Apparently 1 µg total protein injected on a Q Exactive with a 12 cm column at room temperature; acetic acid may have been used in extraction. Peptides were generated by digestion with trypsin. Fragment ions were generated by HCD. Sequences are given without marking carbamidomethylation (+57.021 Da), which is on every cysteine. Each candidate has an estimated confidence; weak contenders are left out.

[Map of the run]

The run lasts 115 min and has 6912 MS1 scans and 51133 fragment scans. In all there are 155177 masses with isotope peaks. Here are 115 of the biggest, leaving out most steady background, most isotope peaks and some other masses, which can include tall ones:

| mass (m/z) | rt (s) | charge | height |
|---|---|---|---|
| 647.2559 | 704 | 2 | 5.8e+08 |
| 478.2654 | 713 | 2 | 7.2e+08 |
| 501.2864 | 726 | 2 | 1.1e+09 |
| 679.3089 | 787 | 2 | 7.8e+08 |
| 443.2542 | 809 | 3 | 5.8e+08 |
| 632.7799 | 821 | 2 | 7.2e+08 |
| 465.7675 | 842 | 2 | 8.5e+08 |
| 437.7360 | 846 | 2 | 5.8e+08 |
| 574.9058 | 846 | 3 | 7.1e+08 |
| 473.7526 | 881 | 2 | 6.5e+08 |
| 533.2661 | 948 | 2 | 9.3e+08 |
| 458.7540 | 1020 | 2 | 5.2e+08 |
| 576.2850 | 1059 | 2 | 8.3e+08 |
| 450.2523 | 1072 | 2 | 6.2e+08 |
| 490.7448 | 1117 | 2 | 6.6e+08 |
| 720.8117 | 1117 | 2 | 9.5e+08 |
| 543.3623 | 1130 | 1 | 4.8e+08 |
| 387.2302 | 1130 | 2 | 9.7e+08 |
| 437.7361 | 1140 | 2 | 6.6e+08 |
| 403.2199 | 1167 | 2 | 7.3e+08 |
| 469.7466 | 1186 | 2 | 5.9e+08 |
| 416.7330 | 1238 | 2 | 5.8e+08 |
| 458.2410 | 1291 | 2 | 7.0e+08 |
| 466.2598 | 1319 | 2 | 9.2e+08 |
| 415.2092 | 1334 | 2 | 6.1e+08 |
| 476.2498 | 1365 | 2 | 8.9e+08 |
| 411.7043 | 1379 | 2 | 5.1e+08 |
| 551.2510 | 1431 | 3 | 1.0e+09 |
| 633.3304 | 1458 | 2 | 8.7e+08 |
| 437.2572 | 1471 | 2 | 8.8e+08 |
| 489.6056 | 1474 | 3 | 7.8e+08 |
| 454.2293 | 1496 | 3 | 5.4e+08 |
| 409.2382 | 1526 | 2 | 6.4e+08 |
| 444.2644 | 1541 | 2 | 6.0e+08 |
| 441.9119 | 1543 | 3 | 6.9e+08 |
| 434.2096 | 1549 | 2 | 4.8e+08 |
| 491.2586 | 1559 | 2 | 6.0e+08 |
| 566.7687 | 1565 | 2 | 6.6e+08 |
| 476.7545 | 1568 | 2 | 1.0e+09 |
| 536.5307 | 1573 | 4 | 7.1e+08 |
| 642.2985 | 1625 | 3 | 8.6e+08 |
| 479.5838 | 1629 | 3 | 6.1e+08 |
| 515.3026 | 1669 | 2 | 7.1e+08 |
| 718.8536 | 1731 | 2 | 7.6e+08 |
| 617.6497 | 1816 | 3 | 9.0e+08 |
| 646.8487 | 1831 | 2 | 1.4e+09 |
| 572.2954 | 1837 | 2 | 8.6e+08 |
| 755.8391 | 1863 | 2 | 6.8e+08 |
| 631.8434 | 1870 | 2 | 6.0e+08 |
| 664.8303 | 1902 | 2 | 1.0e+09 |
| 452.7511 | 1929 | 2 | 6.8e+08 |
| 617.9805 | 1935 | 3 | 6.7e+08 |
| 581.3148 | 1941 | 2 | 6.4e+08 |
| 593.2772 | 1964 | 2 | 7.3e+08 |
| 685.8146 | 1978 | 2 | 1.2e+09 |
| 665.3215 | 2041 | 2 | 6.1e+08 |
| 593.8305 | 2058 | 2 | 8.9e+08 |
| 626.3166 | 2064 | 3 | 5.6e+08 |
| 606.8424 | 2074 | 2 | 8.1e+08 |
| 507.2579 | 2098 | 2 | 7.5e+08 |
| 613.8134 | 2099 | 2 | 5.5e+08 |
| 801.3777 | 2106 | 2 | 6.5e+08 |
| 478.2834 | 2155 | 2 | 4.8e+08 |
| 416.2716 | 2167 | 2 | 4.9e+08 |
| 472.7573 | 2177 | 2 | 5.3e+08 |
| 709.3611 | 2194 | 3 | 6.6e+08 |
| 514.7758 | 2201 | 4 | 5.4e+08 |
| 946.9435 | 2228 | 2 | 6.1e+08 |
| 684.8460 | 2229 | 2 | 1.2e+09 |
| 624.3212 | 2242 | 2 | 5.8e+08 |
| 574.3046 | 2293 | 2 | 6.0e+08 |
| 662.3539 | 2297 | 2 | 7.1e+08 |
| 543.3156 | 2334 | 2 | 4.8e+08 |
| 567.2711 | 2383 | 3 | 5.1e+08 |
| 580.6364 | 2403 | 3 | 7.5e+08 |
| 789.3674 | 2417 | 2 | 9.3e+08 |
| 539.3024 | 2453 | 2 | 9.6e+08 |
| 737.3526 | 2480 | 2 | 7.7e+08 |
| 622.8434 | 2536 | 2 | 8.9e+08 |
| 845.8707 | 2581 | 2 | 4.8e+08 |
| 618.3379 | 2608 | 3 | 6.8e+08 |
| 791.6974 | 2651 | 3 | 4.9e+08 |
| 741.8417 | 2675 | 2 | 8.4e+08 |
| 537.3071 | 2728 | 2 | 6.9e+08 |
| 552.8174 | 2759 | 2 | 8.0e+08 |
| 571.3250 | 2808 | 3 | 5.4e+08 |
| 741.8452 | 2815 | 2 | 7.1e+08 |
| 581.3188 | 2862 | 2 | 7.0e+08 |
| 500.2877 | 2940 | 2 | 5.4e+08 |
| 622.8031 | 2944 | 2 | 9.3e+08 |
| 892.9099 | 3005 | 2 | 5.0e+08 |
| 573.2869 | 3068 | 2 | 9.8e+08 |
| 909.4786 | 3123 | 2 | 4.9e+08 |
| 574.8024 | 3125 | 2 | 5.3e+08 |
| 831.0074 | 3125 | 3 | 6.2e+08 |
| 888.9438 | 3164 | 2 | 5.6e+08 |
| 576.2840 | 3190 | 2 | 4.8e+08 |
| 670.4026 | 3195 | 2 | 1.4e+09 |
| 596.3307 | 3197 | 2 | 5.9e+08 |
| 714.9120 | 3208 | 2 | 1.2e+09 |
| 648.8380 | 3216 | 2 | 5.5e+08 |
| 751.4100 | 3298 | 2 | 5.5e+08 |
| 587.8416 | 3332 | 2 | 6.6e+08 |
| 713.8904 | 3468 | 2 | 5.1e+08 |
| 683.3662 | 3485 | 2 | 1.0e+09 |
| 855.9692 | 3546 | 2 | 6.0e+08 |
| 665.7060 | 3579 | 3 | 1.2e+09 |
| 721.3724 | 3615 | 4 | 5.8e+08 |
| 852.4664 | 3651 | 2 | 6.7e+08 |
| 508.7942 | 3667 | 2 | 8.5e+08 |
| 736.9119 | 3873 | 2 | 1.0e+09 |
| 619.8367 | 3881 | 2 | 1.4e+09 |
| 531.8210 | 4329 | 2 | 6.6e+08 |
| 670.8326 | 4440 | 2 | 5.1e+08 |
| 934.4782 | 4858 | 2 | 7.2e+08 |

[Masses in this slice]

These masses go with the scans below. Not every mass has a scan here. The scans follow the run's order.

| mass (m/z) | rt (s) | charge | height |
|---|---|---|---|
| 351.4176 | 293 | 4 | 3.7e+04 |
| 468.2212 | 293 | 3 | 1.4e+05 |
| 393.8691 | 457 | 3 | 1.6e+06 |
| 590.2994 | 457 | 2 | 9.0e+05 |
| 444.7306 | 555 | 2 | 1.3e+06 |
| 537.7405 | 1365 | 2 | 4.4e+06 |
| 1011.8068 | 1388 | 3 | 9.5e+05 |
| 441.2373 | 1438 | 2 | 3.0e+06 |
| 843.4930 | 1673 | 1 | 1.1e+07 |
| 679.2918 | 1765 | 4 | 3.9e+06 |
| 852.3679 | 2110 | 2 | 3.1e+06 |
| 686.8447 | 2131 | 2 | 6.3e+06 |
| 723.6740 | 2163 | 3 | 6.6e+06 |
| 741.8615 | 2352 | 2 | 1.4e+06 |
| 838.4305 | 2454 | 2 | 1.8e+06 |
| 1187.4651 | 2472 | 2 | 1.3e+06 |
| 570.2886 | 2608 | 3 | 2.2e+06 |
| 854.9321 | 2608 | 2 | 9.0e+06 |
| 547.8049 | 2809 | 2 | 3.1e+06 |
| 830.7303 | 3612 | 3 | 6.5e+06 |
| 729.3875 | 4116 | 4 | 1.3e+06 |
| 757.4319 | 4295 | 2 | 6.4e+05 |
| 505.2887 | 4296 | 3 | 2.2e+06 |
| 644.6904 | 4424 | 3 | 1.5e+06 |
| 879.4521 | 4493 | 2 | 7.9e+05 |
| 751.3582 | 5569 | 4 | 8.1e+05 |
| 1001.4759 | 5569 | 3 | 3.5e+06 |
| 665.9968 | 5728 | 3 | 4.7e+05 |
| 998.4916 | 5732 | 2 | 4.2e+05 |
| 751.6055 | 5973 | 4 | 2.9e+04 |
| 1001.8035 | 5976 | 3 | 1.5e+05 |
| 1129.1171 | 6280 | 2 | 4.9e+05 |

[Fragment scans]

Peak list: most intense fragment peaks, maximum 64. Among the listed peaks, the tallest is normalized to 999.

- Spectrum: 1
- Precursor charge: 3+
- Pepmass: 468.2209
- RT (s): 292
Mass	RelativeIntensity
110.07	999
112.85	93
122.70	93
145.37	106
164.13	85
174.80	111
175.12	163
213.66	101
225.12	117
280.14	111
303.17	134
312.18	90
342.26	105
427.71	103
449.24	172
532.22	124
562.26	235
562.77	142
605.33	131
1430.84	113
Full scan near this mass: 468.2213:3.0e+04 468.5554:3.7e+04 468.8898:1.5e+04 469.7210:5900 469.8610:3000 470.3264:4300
Likeliest peptide: AAHHDEHGVHHR
P(correct): 99%
Labelled peaks:
y(1)	175.12
y(2)	312.18
y(3)	449.24
y(3)^2+	225.12
y(5)	605.33
y(5)^2+	303.17
y(9)^2+	562.26
b(3)	280.14
b(5)	532.22
H immonium	110.07

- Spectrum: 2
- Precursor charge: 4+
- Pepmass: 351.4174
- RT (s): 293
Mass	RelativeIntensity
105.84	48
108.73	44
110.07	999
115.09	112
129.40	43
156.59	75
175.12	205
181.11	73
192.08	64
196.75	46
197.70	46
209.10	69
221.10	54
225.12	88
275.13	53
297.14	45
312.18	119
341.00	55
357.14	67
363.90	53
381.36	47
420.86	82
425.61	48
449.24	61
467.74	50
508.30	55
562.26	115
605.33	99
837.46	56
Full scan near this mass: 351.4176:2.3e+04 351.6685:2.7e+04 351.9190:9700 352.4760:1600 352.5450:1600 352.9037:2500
The same neutral mass as scan 1, in a different charge state and at about the same time. Shared peaks include that scan's y(1), y(2), y(3), y(3)^2+, y(5) and y(9)^2+.
Likeliest peptide: AAHHDEHGVHHR
P(correct): 99%
Labelled peaks:
y(1)	175.12
y(2)	312.18
y(2)^2+	156.59
y(3)	449.24
y(3)^2+	225.12
y(5)	605.33
y(9)^2+	562.26
y(10)^3+	420.86
b(4)^2+	209.10
a(2)	115.09
internal HH	275.13
H immonium	110.07

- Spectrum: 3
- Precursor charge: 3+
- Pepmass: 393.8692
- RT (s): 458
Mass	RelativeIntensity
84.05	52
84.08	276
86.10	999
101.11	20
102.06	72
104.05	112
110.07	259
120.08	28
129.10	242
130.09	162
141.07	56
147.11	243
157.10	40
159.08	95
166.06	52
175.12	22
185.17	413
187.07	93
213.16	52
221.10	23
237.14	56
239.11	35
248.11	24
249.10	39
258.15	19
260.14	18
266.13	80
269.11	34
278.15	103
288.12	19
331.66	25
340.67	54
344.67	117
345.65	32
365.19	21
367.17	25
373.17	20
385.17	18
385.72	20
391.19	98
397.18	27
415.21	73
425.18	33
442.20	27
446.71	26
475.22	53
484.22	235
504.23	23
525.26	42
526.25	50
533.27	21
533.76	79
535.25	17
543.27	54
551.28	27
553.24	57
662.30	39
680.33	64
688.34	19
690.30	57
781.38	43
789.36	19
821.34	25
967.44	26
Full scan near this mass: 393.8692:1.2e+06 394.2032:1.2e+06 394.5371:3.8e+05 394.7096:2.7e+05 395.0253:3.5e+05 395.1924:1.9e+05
Likeliest peptide: LVGETHQHMK
P(correct): 99%
Labelled peaks:
y(1)	147.11
y(2)	278.15
y(3)	415.21
y(4)	543.27
y(5)	680.33
y(5)^2+	340.67
y(6)	781.38
y(6)^2+	391.19
y(8)	967.44
y(8)^2+	484.22
y(9)^2+	533.76
b(2)	213.16
y(1)-H2O	129.10
y(1)-NH3	130.09
y(2)-H2O	260.14
y(4)-H2O	525.26
y(4)-NH3	526.25
y(7)-H2O^2+	446.71
y(8)-H2O^2+	475.22
a(2)	185.17
internal VG	157.10
internal GE-CO	159.08
internal GE	187.07
internal TH-H2O	221.10
internal TH	239.11
internal HQ	266.13
internal HM	269.11
internal GET	288.12
internal THQ	367.17
internal GETH	425.18
internal THQH	504.23
E-H2O immonium	84.05
K-NH3 immonium	84.08
L/I immonium	86.10
K immonium	101.11
E immonium	102.06
M immonium	104.05
H immonium	110.07

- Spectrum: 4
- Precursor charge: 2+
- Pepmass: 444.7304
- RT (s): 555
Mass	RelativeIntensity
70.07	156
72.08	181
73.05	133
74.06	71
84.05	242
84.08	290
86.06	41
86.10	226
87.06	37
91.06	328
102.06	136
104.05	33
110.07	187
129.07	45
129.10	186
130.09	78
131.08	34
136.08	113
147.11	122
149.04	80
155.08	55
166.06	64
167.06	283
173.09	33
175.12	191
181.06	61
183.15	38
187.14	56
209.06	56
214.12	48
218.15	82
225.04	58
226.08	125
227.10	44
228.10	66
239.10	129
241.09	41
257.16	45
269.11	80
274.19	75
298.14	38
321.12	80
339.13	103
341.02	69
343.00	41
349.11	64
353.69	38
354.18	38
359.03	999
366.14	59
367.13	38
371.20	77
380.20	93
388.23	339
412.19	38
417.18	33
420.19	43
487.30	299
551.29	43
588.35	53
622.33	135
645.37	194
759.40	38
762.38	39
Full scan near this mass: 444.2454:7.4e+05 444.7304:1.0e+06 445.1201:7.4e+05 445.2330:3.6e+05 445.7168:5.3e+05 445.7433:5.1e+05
Likeliest peptide: ENGTVNVR
P(correct): 99%
Labelled peaks:
y(1)	175.12
y(2)	274.19
y(3)	388.23
y(4)	487.30
y(5)	588.35
y(6)	645.37
y(2)-NH3	257.16
y(3)-NH3	371.20
b(2)-H2O	226.08
a(1)	102.06
V immonium	72.08
T immonium	74.06
E-H2O immonium	84.05
N immonium	87.06

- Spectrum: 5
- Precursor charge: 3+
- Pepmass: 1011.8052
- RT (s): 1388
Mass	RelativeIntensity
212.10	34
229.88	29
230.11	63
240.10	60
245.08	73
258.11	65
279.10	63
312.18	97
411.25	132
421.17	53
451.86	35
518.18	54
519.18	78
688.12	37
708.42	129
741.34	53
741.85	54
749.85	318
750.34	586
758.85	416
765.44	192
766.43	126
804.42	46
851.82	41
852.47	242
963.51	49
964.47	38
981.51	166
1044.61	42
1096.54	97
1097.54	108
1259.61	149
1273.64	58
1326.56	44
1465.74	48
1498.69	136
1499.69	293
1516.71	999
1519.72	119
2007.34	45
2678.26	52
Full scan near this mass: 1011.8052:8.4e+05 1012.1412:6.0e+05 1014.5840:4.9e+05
Likeliest peptide: not identified

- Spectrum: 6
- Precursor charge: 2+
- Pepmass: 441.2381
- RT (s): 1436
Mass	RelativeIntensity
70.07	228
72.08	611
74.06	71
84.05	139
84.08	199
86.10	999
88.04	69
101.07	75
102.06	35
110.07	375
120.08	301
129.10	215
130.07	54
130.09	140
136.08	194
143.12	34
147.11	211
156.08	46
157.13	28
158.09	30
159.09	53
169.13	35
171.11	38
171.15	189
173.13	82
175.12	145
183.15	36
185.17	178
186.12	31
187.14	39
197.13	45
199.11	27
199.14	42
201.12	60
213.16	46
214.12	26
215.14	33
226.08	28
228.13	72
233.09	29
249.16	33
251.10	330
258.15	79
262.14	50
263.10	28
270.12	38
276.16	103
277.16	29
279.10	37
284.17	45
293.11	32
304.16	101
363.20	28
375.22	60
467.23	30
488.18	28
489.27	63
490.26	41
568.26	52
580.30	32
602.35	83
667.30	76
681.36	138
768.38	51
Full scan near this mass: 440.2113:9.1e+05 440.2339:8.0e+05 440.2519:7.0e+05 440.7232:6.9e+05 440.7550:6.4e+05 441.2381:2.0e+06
Likeliest peptide: LSIYEEK
P(correct): 90%
Labelled peaks:
y(1)	147.11
y(2)	276.16
y(4)	568.26
y(6)	768.38
b(2)	201.12
y(1)-H2O	129.10
y(1)-NH3	130.09
y(2)-H2O	258.15
a(2)	173.13
E-H2O immonium	84.05
K-NH3 immonium	84.08
L/I immonium	86.10
E immonium	102.06
Y immonium	136.08

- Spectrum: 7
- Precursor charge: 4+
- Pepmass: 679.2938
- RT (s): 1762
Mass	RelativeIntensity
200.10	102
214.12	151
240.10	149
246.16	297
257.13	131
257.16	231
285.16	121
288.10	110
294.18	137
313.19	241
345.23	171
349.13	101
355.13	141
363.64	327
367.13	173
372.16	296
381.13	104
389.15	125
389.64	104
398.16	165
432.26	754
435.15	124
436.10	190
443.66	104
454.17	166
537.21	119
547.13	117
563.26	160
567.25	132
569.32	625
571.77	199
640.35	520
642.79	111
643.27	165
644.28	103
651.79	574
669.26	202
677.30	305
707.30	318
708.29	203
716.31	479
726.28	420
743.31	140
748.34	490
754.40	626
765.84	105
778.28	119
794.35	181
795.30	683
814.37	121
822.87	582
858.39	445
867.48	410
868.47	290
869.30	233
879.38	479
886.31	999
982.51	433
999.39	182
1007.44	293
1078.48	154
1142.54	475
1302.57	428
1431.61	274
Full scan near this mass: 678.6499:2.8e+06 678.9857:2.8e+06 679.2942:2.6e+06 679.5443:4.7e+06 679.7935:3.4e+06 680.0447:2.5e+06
Likeliest peptide: NDHSTNGCIAGGVECCDLNAHSVAR
P(correct): 99%
Labelled peaks:
y(2)	246.16
y(3)	345.23
y(4)	432.26
y(5)	569.32
y(5)^2+	285.16
y(6)	640.35
y(7)	754.40
y(8)	867.48
y(9)	982.51
y(10)	1142.54
y(10)^2+	571.77
y(11)	1302.57
y(11)^2+	651.79
y(12)	1431.61
y(12)^2+	716.31
y(13)^2+	765.84
y(14)^2+	794.35
y(15)^2+	822.87
y(16)^2+	858.39
b(3)	367.13
b(4)	454.17
b(6)	669.26
b(7)	726.28
b(7)^2+	363.64
b(8)	886.31
b(8)^2+	443.66
b(9)	999.39
y(10)-NH3^2+	563.26
y(11)-H2O^2+	642.79
y(11)-NH3^2+	643.27
y(12)-H2O^2+	707.30
b(3)-H2O	349.13
b(5)-H2O	537.21
b(7)-NH3^2+	355.13
b(8)-NH3^2+	435.15
internal GGV	214.12
internal VEC	389.15
internal CCD	436.10

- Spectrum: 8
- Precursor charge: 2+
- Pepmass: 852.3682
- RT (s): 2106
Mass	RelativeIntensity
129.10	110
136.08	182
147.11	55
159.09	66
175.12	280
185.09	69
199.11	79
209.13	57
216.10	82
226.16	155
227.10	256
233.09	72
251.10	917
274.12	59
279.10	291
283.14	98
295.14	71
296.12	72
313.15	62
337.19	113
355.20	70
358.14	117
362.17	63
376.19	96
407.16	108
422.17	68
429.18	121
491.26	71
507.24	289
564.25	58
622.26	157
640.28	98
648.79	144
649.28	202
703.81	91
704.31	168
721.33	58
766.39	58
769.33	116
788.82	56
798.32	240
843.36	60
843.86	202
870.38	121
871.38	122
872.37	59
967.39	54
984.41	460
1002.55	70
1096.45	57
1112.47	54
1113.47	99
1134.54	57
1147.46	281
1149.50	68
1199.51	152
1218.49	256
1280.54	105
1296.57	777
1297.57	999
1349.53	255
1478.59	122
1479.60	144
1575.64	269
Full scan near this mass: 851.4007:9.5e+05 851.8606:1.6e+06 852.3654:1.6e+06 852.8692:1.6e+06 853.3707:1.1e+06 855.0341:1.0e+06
Likeliest peptide: KPEMAYWGCNYER
P(correct): 99%
Labelled peaks:
y(1)	175.12
y(6)	798.32
y(7)	984.41
y(8)	1147.46
y(9)	1218.49
y(10)	1349.53
y(11)	1478.59
y(12)	1575.64
b(2)	226.16
b(3)	355.20
b(2)-NH3	209.13
b(3)-H2O	337.19
parent-H2O^2+	843.36
parent-NH3^2+	843.86
internal PEM	358.14
internal PEMA	429.18
Y immonium	136.08
W immonium	159.09
y(11) M+1	1479.60
Likely also present: DYQPSQNTFDMNSR/2 at m/z 851.86, with b(2) 279.10, y(3) 376.19, b(3) 407.16, y(4) 507.24, y(5) 622.26, y(6) 769.33, y(7) 870.38, y(10) 1199.51, y(11) 1296.57

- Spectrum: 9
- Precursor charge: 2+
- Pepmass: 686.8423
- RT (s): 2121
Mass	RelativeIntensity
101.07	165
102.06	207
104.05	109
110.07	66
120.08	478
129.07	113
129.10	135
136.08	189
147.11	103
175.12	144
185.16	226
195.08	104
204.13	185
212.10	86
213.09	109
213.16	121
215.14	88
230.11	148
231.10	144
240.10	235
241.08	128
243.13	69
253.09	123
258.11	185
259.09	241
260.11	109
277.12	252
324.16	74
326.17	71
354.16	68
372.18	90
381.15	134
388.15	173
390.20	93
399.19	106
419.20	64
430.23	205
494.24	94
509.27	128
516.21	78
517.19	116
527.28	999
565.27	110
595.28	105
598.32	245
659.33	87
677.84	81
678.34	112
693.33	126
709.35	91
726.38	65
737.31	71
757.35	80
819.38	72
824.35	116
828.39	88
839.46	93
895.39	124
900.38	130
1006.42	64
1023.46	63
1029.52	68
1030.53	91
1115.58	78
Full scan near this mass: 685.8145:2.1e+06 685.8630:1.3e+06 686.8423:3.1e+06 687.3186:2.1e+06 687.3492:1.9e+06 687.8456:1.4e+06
Likeliest peptide: QEFELQAPPEGK
P(correct): 99%
Labelled peaks:
y(1)	147.11
y(2)	204.13
y(4)	430.23
y(5)	527.28
y(6)	598.32
y(7)	726.38
y(8)	839.46
y(10)	1115.58
b(2)	258.11
y(1)-H2O	129.10
y(5)-H2O	509.27
y(7)-NH3	709.35
b(2)-H2O	240.10
b(2)-NH3	241.08
b(3)-NH3	388.15
b(4)-H2O	516.21
b(4)-NH3	517.19
b(6)-H2O	757.35
b(7)-H2O	828.39
a(1)	101.07
a(2)	230.11
parent-H2O^2+	677.84
internal EL-CO	215.14
internal EL	243.13
internal EF	277.12
internal PPE	324.16
E immonium	102.06
F immonium	120.08
parent-H2O^2+ M+1	678.34
Likely also present: EEIVYSMENEK/2 at m/z 685.81, with b(2) 259.09, b(3) 372.18, y(3) 390.20, y(6) 737.31, y(7) 900.38

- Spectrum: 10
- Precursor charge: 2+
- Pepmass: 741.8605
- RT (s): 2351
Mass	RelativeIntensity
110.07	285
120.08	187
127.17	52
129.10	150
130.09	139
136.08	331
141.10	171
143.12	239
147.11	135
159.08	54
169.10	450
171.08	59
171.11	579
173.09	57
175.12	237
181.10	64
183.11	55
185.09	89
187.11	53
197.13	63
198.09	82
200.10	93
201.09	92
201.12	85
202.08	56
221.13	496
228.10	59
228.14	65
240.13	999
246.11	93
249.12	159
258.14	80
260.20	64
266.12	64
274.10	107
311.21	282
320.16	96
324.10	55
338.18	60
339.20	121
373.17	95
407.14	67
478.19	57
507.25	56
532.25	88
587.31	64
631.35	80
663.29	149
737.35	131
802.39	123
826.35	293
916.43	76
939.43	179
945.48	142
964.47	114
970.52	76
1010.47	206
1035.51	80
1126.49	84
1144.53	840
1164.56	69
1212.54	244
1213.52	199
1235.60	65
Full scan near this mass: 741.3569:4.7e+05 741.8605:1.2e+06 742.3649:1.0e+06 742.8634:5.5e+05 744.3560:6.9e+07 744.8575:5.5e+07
Likeliest peptide: VAVSDALYMNNER isolated at M+1
P(correct): 99%
Labelled peaks:
y(1)	175.12
y(4)	532.25
y(5)	663.29
y(6)	826.35
y(7)	939.43
y(8)	1010.47
y(10)	1212.54
b(2)	171.11
b(4)-H2O	339.20
a(2)	143.12
internal AVS-H2O	240.13
internal AVS	258.14
internal SDA	274.10
internal AVSD	373.17
Y immonium	136.08

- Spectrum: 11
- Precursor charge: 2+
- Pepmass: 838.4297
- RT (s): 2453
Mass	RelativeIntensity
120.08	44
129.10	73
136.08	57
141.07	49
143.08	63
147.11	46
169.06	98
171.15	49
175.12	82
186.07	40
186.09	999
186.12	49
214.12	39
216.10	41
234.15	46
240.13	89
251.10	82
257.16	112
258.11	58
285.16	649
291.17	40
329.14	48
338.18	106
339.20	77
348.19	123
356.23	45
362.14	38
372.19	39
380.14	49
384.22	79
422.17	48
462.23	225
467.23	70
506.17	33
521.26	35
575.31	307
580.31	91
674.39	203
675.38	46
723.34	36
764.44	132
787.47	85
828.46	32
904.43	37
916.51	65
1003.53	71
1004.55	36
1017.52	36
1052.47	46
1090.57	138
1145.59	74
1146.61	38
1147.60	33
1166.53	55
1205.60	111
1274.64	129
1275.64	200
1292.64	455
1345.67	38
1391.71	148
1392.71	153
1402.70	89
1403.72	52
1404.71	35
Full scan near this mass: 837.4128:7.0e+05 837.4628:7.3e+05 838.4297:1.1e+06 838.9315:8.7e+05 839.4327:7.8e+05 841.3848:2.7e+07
Likeliest peptide: ANVVSDSSEIVLNGGSK
P(correct): 99%
Labelled peaks:
y(1)	147.11
y(2)	234.15
y(3)	291.17
y(4)	348.19
y(5)	462.23
y(6)	575.31
y(7)	674.39
y(8)	787.47
y(9)	916.51
y(11)	1090.57
y(12)	1205.60
y(13)	1292.64
y(14)	1391.71
b(2)	186.09
b(3)	285.16
b(4)	384.22
y(1)-H2O	129.10
b(2)-NH3	169.06
a(3)	257.16
a(4)	356.23
internal NV-CO	186.12
internal NV	214.12
y(14) M+1	1392.71

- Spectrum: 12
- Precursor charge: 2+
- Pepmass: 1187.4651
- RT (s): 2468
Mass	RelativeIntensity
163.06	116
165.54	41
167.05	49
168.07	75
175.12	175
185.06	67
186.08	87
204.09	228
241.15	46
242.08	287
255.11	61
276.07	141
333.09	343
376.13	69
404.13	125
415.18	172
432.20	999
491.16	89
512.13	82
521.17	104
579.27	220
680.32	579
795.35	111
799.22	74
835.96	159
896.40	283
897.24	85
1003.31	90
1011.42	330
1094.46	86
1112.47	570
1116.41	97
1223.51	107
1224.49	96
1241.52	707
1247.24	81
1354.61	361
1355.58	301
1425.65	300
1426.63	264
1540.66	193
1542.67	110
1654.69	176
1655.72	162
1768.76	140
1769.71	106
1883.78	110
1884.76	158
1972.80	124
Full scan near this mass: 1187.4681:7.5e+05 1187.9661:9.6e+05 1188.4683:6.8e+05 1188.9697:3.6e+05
Likeliest peptide: DCGASDNNDALETDTDTFPCR
P(correct): 99%
Labelled peaks:
y(1)	175.12
y(3)	432.20
y(4)	579.27
y(5)	680.32
y(6)	795.35
y(7)	896.40
y(8)	1011.42
y(9)	1112.47
y(10)	1241.52
y(11)	1354.61
y(12)	1425.65
y(13)	1540.66
y(14)	1654.69
y(15)	1768.76
y(16)	1883.78
b(2)	276.07
b(3)	333.09
b(4)	404.13
b(5)	491.16
y(3)-NH3	415.18
y(9)-H2O	1094.46
y(10)-H2O	1223.51
y(10)-NH3	1224.49
b(10)-NH3	1003.31
a(4)	376.13
y(16) M+1	1884.76

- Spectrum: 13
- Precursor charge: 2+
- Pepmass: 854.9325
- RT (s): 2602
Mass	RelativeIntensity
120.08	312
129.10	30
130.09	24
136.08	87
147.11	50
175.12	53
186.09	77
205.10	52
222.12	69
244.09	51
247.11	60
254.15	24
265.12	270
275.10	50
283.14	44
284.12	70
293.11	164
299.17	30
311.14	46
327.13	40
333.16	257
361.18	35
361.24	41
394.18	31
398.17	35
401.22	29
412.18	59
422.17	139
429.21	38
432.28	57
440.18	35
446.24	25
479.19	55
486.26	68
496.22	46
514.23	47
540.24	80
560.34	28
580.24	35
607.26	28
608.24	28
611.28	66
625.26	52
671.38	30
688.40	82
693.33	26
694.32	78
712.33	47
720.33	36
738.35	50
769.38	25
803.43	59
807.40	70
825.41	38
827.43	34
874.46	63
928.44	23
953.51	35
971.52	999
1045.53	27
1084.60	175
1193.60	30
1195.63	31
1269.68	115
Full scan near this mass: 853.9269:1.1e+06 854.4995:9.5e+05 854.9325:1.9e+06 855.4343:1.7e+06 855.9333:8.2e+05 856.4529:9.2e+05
Likeliest peptide: EYFGQLPADQQATLK
P(correct): 99%
Labelled peaks:
y(1)	147.11
y(3)	361.24
y(4)	432.28
y(5)	560.34
y(6)	688.40
y(7)	803.43
y(8)	874.46
y(9)	971.52
y(9)^2+	486.26
y(10)	1084.60
y(12)	1269.68
b(2)	293.11
b(3)	440.18
b(5)	625.26
b(6)	738.35
y(1)-H2O	129.10
y(1)-NH3	130.09
y(9)-H2O	953.51
y(11)-NH3	1195.63
b(2)-H2O	275.10
b(3)-H2O	422.17
b(4)-H2O	479.19
b(5)-H2O	607.26
b(5)-NH3	608.24
b(6)-H2O	720.33
a(2)	265.12
a(3)	412.18
internal GQ	186.09
internal FG	205.10
internal DQ	244.09
internal YF-CO	283.14
internal PAD	284.12
internal GQL	299.17
internal YF	311.14
internal FGQ	333.16
internal QQAT	429.21
internal FGQL	446.24
internal YFGQ	496.22
internal PADQQ	540.24
internal PADQQA	611.28
F immonium	120.08
Y immonium	136.08

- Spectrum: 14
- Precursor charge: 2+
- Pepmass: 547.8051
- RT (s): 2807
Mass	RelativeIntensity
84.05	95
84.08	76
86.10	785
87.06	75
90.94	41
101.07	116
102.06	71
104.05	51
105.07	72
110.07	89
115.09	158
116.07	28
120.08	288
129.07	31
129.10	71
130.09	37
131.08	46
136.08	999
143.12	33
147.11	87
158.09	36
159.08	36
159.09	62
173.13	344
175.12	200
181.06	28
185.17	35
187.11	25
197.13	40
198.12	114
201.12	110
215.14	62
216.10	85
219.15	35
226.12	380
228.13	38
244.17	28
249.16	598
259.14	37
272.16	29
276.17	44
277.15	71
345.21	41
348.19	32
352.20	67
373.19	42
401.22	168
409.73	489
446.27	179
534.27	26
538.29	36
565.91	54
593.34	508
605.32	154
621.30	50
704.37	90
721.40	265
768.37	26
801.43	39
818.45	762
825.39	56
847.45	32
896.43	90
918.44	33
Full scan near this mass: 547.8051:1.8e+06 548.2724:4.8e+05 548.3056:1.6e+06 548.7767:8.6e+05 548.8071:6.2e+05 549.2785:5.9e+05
Likeliest peptide: YLPQFGLTR
P(correct): 99%
Labelled peaks:
y(1)	175.12
y(2)	276.17
y(4)	446.27
y(5)	593.34
y(6)	721.40
y(7)	818.45
y(7)^2+	409.73
b(2)	277.15
y(1)-NH3	158.09
y(6)-NH3	704.37
y(6)-H2O^2+	352.20
y(7)-NH3^2+	401.22
b(7)-H2O	801.43
a(2)	249.16
internal LT-H2O	197.13
internal PQ-CO	198.12
internal LT	215.14
internal PQ	226.12
internal GLT	272.16
internal PQF	373.19
Q-NH3 immonium	84.05
L/I immonium	86.10
Q immonium	101.07
F immonium	120.08
Y immonium	136.08

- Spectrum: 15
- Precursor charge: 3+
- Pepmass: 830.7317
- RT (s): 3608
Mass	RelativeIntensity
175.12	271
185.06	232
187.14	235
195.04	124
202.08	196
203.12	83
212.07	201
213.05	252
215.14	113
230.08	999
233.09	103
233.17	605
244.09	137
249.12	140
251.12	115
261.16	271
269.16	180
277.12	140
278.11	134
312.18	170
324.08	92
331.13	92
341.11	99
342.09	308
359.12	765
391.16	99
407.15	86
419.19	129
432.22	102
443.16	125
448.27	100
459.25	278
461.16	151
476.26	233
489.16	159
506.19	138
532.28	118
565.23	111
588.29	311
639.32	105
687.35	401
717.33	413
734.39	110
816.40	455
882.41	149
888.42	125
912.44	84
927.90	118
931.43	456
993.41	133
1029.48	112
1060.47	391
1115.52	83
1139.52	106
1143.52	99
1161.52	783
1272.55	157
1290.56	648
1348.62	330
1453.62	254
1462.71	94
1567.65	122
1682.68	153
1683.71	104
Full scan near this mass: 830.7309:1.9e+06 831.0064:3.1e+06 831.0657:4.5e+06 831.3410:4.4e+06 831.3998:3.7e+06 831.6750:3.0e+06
Likeliest peptide: LFENYGPAHLPEYASNPSAYIH
P(correct): 90%
Labelled peaks:
y(2)	269.16
y(3)	432.22
y(6)	687.35
y(8)	888.42
y(12)	1348.62
y(17)^2+	912.44
y(20)^2+	1115.52
b(2)	261.16
b(9)	1029.48
a(2)	233.17
Likely also present: DNEFMTADNYETEDVEEFHR/3 at m/z 831.01, with y(1) 175.12, b(2) 230.08, y(2) 312.18, b(3) 359.12, y(3) 459.25, b(4) 506.19, y(4) 588.29, y(5) 717.33, y(6) 816.40, y(7) 931.43, y(8) 1060.47, y(9) 1161.52, y(10) 1290.56, y(11) 1453.62

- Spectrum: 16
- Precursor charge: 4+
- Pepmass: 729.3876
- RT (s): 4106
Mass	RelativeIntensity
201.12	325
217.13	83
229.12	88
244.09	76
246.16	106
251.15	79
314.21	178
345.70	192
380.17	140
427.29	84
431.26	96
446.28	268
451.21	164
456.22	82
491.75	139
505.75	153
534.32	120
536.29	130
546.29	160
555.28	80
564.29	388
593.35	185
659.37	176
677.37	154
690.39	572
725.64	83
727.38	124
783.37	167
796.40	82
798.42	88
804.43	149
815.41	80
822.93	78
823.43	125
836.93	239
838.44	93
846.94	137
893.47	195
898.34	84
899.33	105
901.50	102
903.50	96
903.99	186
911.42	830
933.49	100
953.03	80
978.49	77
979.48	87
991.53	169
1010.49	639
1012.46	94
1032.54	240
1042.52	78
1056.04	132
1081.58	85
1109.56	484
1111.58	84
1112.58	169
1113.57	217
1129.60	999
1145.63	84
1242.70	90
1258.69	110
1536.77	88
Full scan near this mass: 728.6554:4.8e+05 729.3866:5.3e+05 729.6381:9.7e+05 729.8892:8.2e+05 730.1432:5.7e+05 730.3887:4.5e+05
Likeliest peptide: GAGDRPIEDVVIANAGHIPVENPFTVAR
P(correct): 99%
Labelled peaks:
y(2)	246.16
y(4)	446.28
y(5)	593.35
y(6)	690.39
y(6)^2+	345.70
y(7)	804.43
y(8)	933.49
y(9)	1032.54
y(10)	1129.60
y(11)	1242.70
y(16)^2+	846.94
y(17)^2+	903.50
y(18)^2+	953.03
b(8)	796.40
b(9)	911.42
b(9)^2+	456.22
b(10)	1010.49
b(10)^2+	505.75
b(11)	1109.56
b(11)^2+	555.28
b(17)^2+	836.93
b(18)^2+	893.47
b(20)^2+	991.53
b(21)^2+	1056.04
y(10)-H2O	1111.58
y(10)-NH3	1112.58
y(16)-NH3^2+	838.44
b(11)-H2O^2+	546.29
internal TV	201.12
internal VE	229.12
internal EN	244.09
internal HI	251.15
internal NAGH	380.17
y(17)^2+ M+1	903.99
y(10)-NH3 M+1	1113.57

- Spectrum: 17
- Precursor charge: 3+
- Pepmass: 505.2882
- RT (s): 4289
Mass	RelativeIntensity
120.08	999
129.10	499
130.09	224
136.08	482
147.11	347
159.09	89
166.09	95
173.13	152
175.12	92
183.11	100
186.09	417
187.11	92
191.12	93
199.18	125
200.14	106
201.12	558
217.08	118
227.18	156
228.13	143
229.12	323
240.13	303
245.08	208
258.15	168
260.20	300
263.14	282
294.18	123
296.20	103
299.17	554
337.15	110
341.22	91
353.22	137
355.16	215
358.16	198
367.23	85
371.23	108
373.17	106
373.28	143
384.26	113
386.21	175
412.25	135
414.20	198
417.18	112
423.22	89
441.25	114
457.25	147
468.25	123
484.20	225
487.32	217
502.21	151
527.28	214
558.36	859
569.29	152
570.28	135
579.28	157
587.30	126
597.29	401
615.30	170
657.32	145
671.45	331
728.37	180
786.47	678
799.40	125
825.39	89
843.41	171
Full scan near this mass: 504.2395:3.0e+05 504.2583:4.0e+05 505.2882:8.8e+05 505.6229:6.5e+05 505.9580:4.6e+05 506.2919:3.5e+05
Likeliest peptide: EKDELLDIANLLK
P(correct): 99%
Labelled peaks:
y(1)	147.11
y(2)	260.20
y(3)	373.28
y(4)	487.32
y(5)	558.36
y(6)	671.45
y(7)	786.47
b(2)	258.15
b(3)	373.17
b(4)	502.21
b(5)	615.30
b(7)	843.41
y(1)-H2O	129.10
y(1)-NH3	130.09
b(2)-H2O	240.13
b(3)-H2O	355.16
b(4)-H2O	484.20
b(5)-H2O	597.29
b(7)-H2O	825.39
internal IAN	299.17
internal NLL	341.22
internal DEL	358.16
internal IANL	412.25
internal DIAN	414.20

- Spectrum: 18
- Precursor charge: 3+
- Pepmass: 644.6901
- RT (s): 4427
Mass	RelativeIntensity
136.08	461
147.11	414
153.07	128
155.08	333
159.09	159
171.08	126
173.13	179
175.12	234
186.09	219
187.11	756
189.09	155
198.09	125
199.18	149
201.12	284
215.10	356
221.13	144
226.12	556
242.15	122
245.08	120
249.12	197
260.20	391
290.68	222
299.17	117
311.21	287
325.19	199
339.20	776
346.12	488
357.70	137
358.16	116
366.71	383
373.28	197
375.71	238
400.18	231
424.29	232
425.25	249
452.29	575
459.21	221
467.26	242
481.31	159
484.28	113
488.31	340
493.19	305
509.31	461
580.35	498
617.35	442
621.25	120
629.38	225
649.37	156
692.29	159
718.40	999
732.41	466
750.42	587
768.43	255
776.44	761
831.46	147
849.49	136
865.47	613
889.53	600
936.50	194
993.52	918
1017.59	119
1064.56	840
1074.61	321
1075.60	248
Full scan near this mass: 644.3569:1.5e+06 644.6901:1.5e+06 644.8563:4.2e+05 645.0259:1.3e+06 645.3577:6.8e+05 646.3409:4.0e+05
Likeliest peptide: no peptide assigned

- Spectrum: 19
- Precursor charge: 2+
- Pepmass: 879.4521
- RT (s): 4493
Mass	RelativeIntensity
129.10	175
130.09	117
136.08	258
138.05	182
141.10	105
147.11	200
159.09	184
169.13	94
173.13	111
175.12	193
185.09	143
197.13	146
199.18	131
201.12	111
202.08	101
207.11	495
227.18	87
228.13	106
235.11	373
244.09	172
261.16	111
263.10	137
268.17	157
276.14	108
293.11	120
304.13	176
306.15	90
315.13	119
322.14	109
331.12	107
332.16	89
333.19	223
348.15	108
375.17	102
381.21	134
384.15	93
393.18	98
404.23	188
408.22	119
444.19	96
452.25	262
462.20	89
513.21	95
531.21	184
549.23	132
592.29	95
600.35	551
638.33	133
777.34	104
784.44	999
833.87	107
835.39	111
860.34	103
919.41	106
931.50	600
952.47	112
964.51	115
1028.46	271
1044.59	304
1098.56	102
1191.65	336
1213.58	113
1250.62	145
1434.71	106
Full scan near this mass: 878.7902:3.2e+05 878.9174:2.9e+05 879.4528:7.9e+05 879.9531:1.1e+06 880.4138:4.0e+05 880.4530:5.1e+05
Likeliest peptide: SFSSSAFLFPSPVAWK
P(correct): 99%
Labelled peaks:
y(1)	147.11
y(2)	333.19
y(3)	404.23
y(5)	600.35
y(7)	784.44
y(8)	931.50
y(9)	1044.59
y(10)	1191.65
b(2)	235.11
b(3)	322.14
y(1)-H2O	129.10
y(1)-NH3	130.09
b(3)-H2O	304.13
b(6)-H2O	549.23
a(2)	207.11
internal PV-CO	169.13
internal PS	185.09
internal PV	197.13
internal FL	261.16
internal PVA	268.17
internal SAF	306.15
internal PSPV	381.21
internal SSAF	393.18
internal PSPVA	452.25
internal PSPVAW	638.33
W immonium	159.09

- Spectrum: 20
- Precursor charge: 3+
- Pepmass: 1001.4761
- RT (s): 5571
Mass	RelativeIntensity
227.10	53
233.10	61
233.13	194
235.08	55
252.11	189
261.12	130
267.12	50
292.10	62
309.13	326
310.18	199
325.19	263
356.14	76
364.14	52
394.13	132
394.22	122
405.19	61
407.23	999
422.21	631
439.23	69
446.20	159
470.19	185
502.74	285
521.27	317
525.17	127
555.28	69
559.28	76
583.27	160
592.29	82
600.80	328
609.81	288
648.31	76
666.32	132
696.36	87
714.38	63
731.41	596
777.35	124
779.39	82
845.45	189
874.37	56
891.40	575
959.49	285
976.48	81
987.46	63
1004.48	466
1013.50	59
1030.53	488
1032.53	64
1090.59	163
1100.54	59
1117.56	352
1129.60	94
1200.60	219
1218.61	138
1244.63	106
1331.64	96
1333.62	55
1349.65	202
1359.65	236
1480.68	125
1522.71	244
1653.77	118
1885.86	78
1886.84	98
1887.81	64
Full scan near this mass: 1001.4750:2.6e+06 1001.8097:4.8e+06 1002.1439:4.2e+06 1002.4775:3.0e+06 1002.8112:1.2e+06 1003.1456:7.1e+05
Likeliest peptide: NHGIPEENIITMMYDDVANNPLNPYK
P(correct): 99%
Labelled peaks:
y(2)	310.18
y(3)	407.23
y(4)	521.27
y(6)	731.41
y(7)	845.45
y(8)	959.49
y(9)	1030.53
y(10)	1129.60
y(11)	1244.63
y(12)	1359.65
y(13)	1522.71
y(14)	1653.77
y(16)	1885.86
b(2)	252.11
b(3)	309.13
b(4)	422.21
b(6)	648.31
b(7)	777.35
b(8)	891.40
b(8)^2+	446.20
b(9)	1004.48
b(9)^2+	502.74
b(10)	1117.56
b(10)^2+	559.28
b(11)	1218.61
b(11)^2+	609.81
b(12)	1349.65
b(13)	1480.68
y(6)-NH3	714.38
y(9)-NH3	1013.50
b(2)-NH3	235.08
b(3)-NH3	292.10
b(4)-NH3	405.19
b(8)-NH3	874.37
b(9)-NH3	987.46
b(10)-NH3	1100.54
b(11)-H2O	1200.60
b(11)-H2O^2+	600.80
b(12)-H2O	1331.64
b(12)-H2O^2+	666.32
a(4)	394.22
a(9)	976.48
internal PE	227.10
internal TM	233.10
internal PY-CO	233.13
internal PY	261.12
internal NPL	325.19
internal PEE	356.14
internal TMM	364.14
internal YDD	394.13
internal NNPL	439.23
internal PEEN	470.19
internal MYDD	525.17
internal PEENI	583.27
internal PEENII	696.36

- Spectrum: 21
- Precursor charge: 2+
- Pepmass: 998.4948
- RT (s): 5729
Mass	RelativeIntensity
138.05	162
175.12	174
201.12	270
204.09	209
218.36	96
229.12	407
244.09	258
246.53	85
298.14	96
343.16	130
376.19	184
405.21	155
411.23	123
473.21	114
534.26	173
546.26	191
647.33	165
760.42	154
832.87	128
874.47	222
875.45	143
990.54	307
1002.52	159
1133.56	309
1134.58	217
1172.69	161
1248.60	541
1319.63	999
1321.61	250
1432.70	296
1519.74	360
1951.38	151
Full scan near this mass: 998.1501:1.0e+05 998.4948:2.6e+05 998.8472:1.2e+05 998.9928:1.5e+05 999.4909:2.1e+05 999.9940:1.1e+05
Likeliest peptide: DLFTSIADMQNLLETER
P(correct): 99%
Labelled peaks:
y(1)	175.12
y(3)	405.21
y(4)	534.26
y(5)	647.33
y(6)	760.42
y(7)	874.47
y(8)	1002.52
y(9)	1133.56
y(10)	1248.60
y(11)	1319.63
y(12)	1432.70
y(13)	1519.74
b(2)	229.12
b(3)	376.19
b(5)-H2O	546.26
a(2)	201.12

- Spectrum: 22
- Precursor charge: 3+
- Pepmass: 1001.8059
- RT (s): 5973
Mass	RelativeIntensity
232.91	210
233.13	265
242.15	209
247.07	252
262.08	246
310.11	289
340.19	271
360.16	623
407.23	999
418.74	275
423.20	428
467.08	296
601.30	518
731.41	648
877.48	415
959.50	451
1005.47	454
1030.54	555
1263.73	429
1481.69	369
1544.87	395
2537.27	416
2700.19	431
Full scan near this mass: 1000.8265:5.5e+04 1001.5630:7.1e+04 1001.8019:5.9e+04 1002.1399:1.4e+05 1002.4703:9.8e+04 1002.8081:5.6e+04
Compared with scan 20, the neutral mass is about 0.99 Da heavier. Recurring here: that scan's y(3), y(6), y(8) and y(9). Shifted by that mass: that scan's b(3) to 310.11, b(4) to 423.20, b(9) to 1005.47, b(13) to 1481.69.
Likeliest peptide: N[Deamidated]HGIPEENIITMMYDDVANNPLNPYK
P(correct): 85%
Labelled peaks:
y(3)	407.23
y(6)	731.41
y(8)	959.50
y(9)	1030.54
b(3)	310.11
b(4)	423.20
b(9)	1005.47
b(13)	1481.69
b(11)-H2O^2+	601.30
internal IPE	340.19

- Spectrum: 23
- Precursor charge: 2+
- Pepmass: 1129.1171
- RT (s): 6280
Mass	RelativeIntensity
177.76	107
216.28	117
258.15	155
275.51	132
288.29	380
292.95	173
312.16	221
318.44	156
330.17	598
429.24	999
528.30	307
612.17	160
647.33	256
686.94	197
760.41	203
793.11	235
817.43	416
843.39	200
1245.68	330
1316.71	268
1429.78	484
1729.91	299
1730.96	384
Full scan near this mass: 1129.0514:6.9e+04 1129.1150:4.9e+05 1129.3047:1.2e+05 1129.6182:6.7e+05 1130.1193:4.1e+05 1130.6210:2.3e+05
Likeliest peptide: [Acetyl]-SSIVVGSGVLAETVVGLLCAAGR
P(correct): 90%
Labelled peaks:
y(6)	647.33
y(7)	760.41
y(8)	817.43
y(12)	1245.68
y(13)	1316.71
y(14)	1429.78
y(18)	1729.91
b(3)	330.17
b(4)	429.24
b(5)	528.30
b(3)-H2O	312.16

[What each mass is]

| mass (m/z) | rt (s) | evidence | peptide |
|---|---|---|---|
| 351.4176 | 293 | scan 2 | AAHHDEHGVHHR |
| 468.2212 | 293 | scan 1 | AAHHDEHGVHHR |
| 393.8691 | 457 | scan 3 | LVGETHQHMK |
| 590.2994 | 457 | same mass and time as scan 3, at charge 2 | LVGETHQHMK |
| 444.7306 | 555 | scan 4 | ENGTVNVR |
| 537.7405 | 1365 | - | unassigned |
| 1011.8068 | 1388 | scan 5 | unassigned |
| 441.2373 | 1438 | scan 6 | LSIYEEK |
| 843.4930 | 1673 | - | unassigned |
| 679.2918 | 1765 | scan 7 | NDHSTNGCIAGGVECCDLNAHSVAR |
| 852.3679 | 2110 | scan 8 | KPEMAYWGCNYER |
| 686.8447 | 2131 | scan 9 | QEFELQAPPEGK |
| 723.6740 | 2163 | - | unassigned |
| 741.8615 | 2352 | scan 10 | VAVSDALYMNNER isolated at M+1 |
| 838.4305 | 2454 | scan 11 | ANVVSDSSEIVLNGGSK |
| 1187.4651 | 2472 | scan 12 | DCGASDNNDALETDTDTFPCR |
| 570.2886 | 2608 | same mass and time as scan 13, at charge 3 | EYFGQLPADQQATLK |
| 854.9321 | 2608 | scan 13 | EYFGQLPADQQATLK |
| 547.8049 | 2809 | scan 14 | YLPQFGLTR |
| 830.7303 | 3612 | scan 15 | LFENYGPAHLPEYASNPSAYIH |
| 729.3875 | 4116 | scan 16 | GAGDRPIEDVVIANAGHIPVENPFTVAR |
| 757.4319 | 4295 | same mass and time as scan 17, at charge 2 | EKDELLDIANLLK |
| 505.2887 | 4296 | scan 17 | EKDELLDIANLLK |
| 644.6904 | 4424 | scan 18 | unassigned |
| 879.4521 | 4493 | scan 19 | SFSSSAFLFPSPVAWK |
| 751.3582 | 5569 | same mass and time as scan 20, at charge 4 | NHGIPEENIITMMYDDVANNPLNPYK |
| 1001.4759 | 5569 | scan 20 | NHGIPEENIITMMYDDVANNPLNPYK |
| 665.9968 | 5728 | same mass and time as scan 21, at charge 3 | DLFTSIADMQNLLETER |
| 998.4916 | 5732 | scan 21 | DLFTSIADMQNLLETER |
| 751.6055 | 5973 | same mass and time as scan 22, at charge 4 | N[Deamidated]HGIPEENIITMMYDDVANNPLNPYK |
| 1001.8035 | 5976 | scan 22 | N[Deamidated]HGIPEENIITMMYDDVANNPLNPYK |
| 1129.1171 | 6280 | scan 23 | [Acetyl]-SSIVVGSGVLAETVVGLLCAAGR |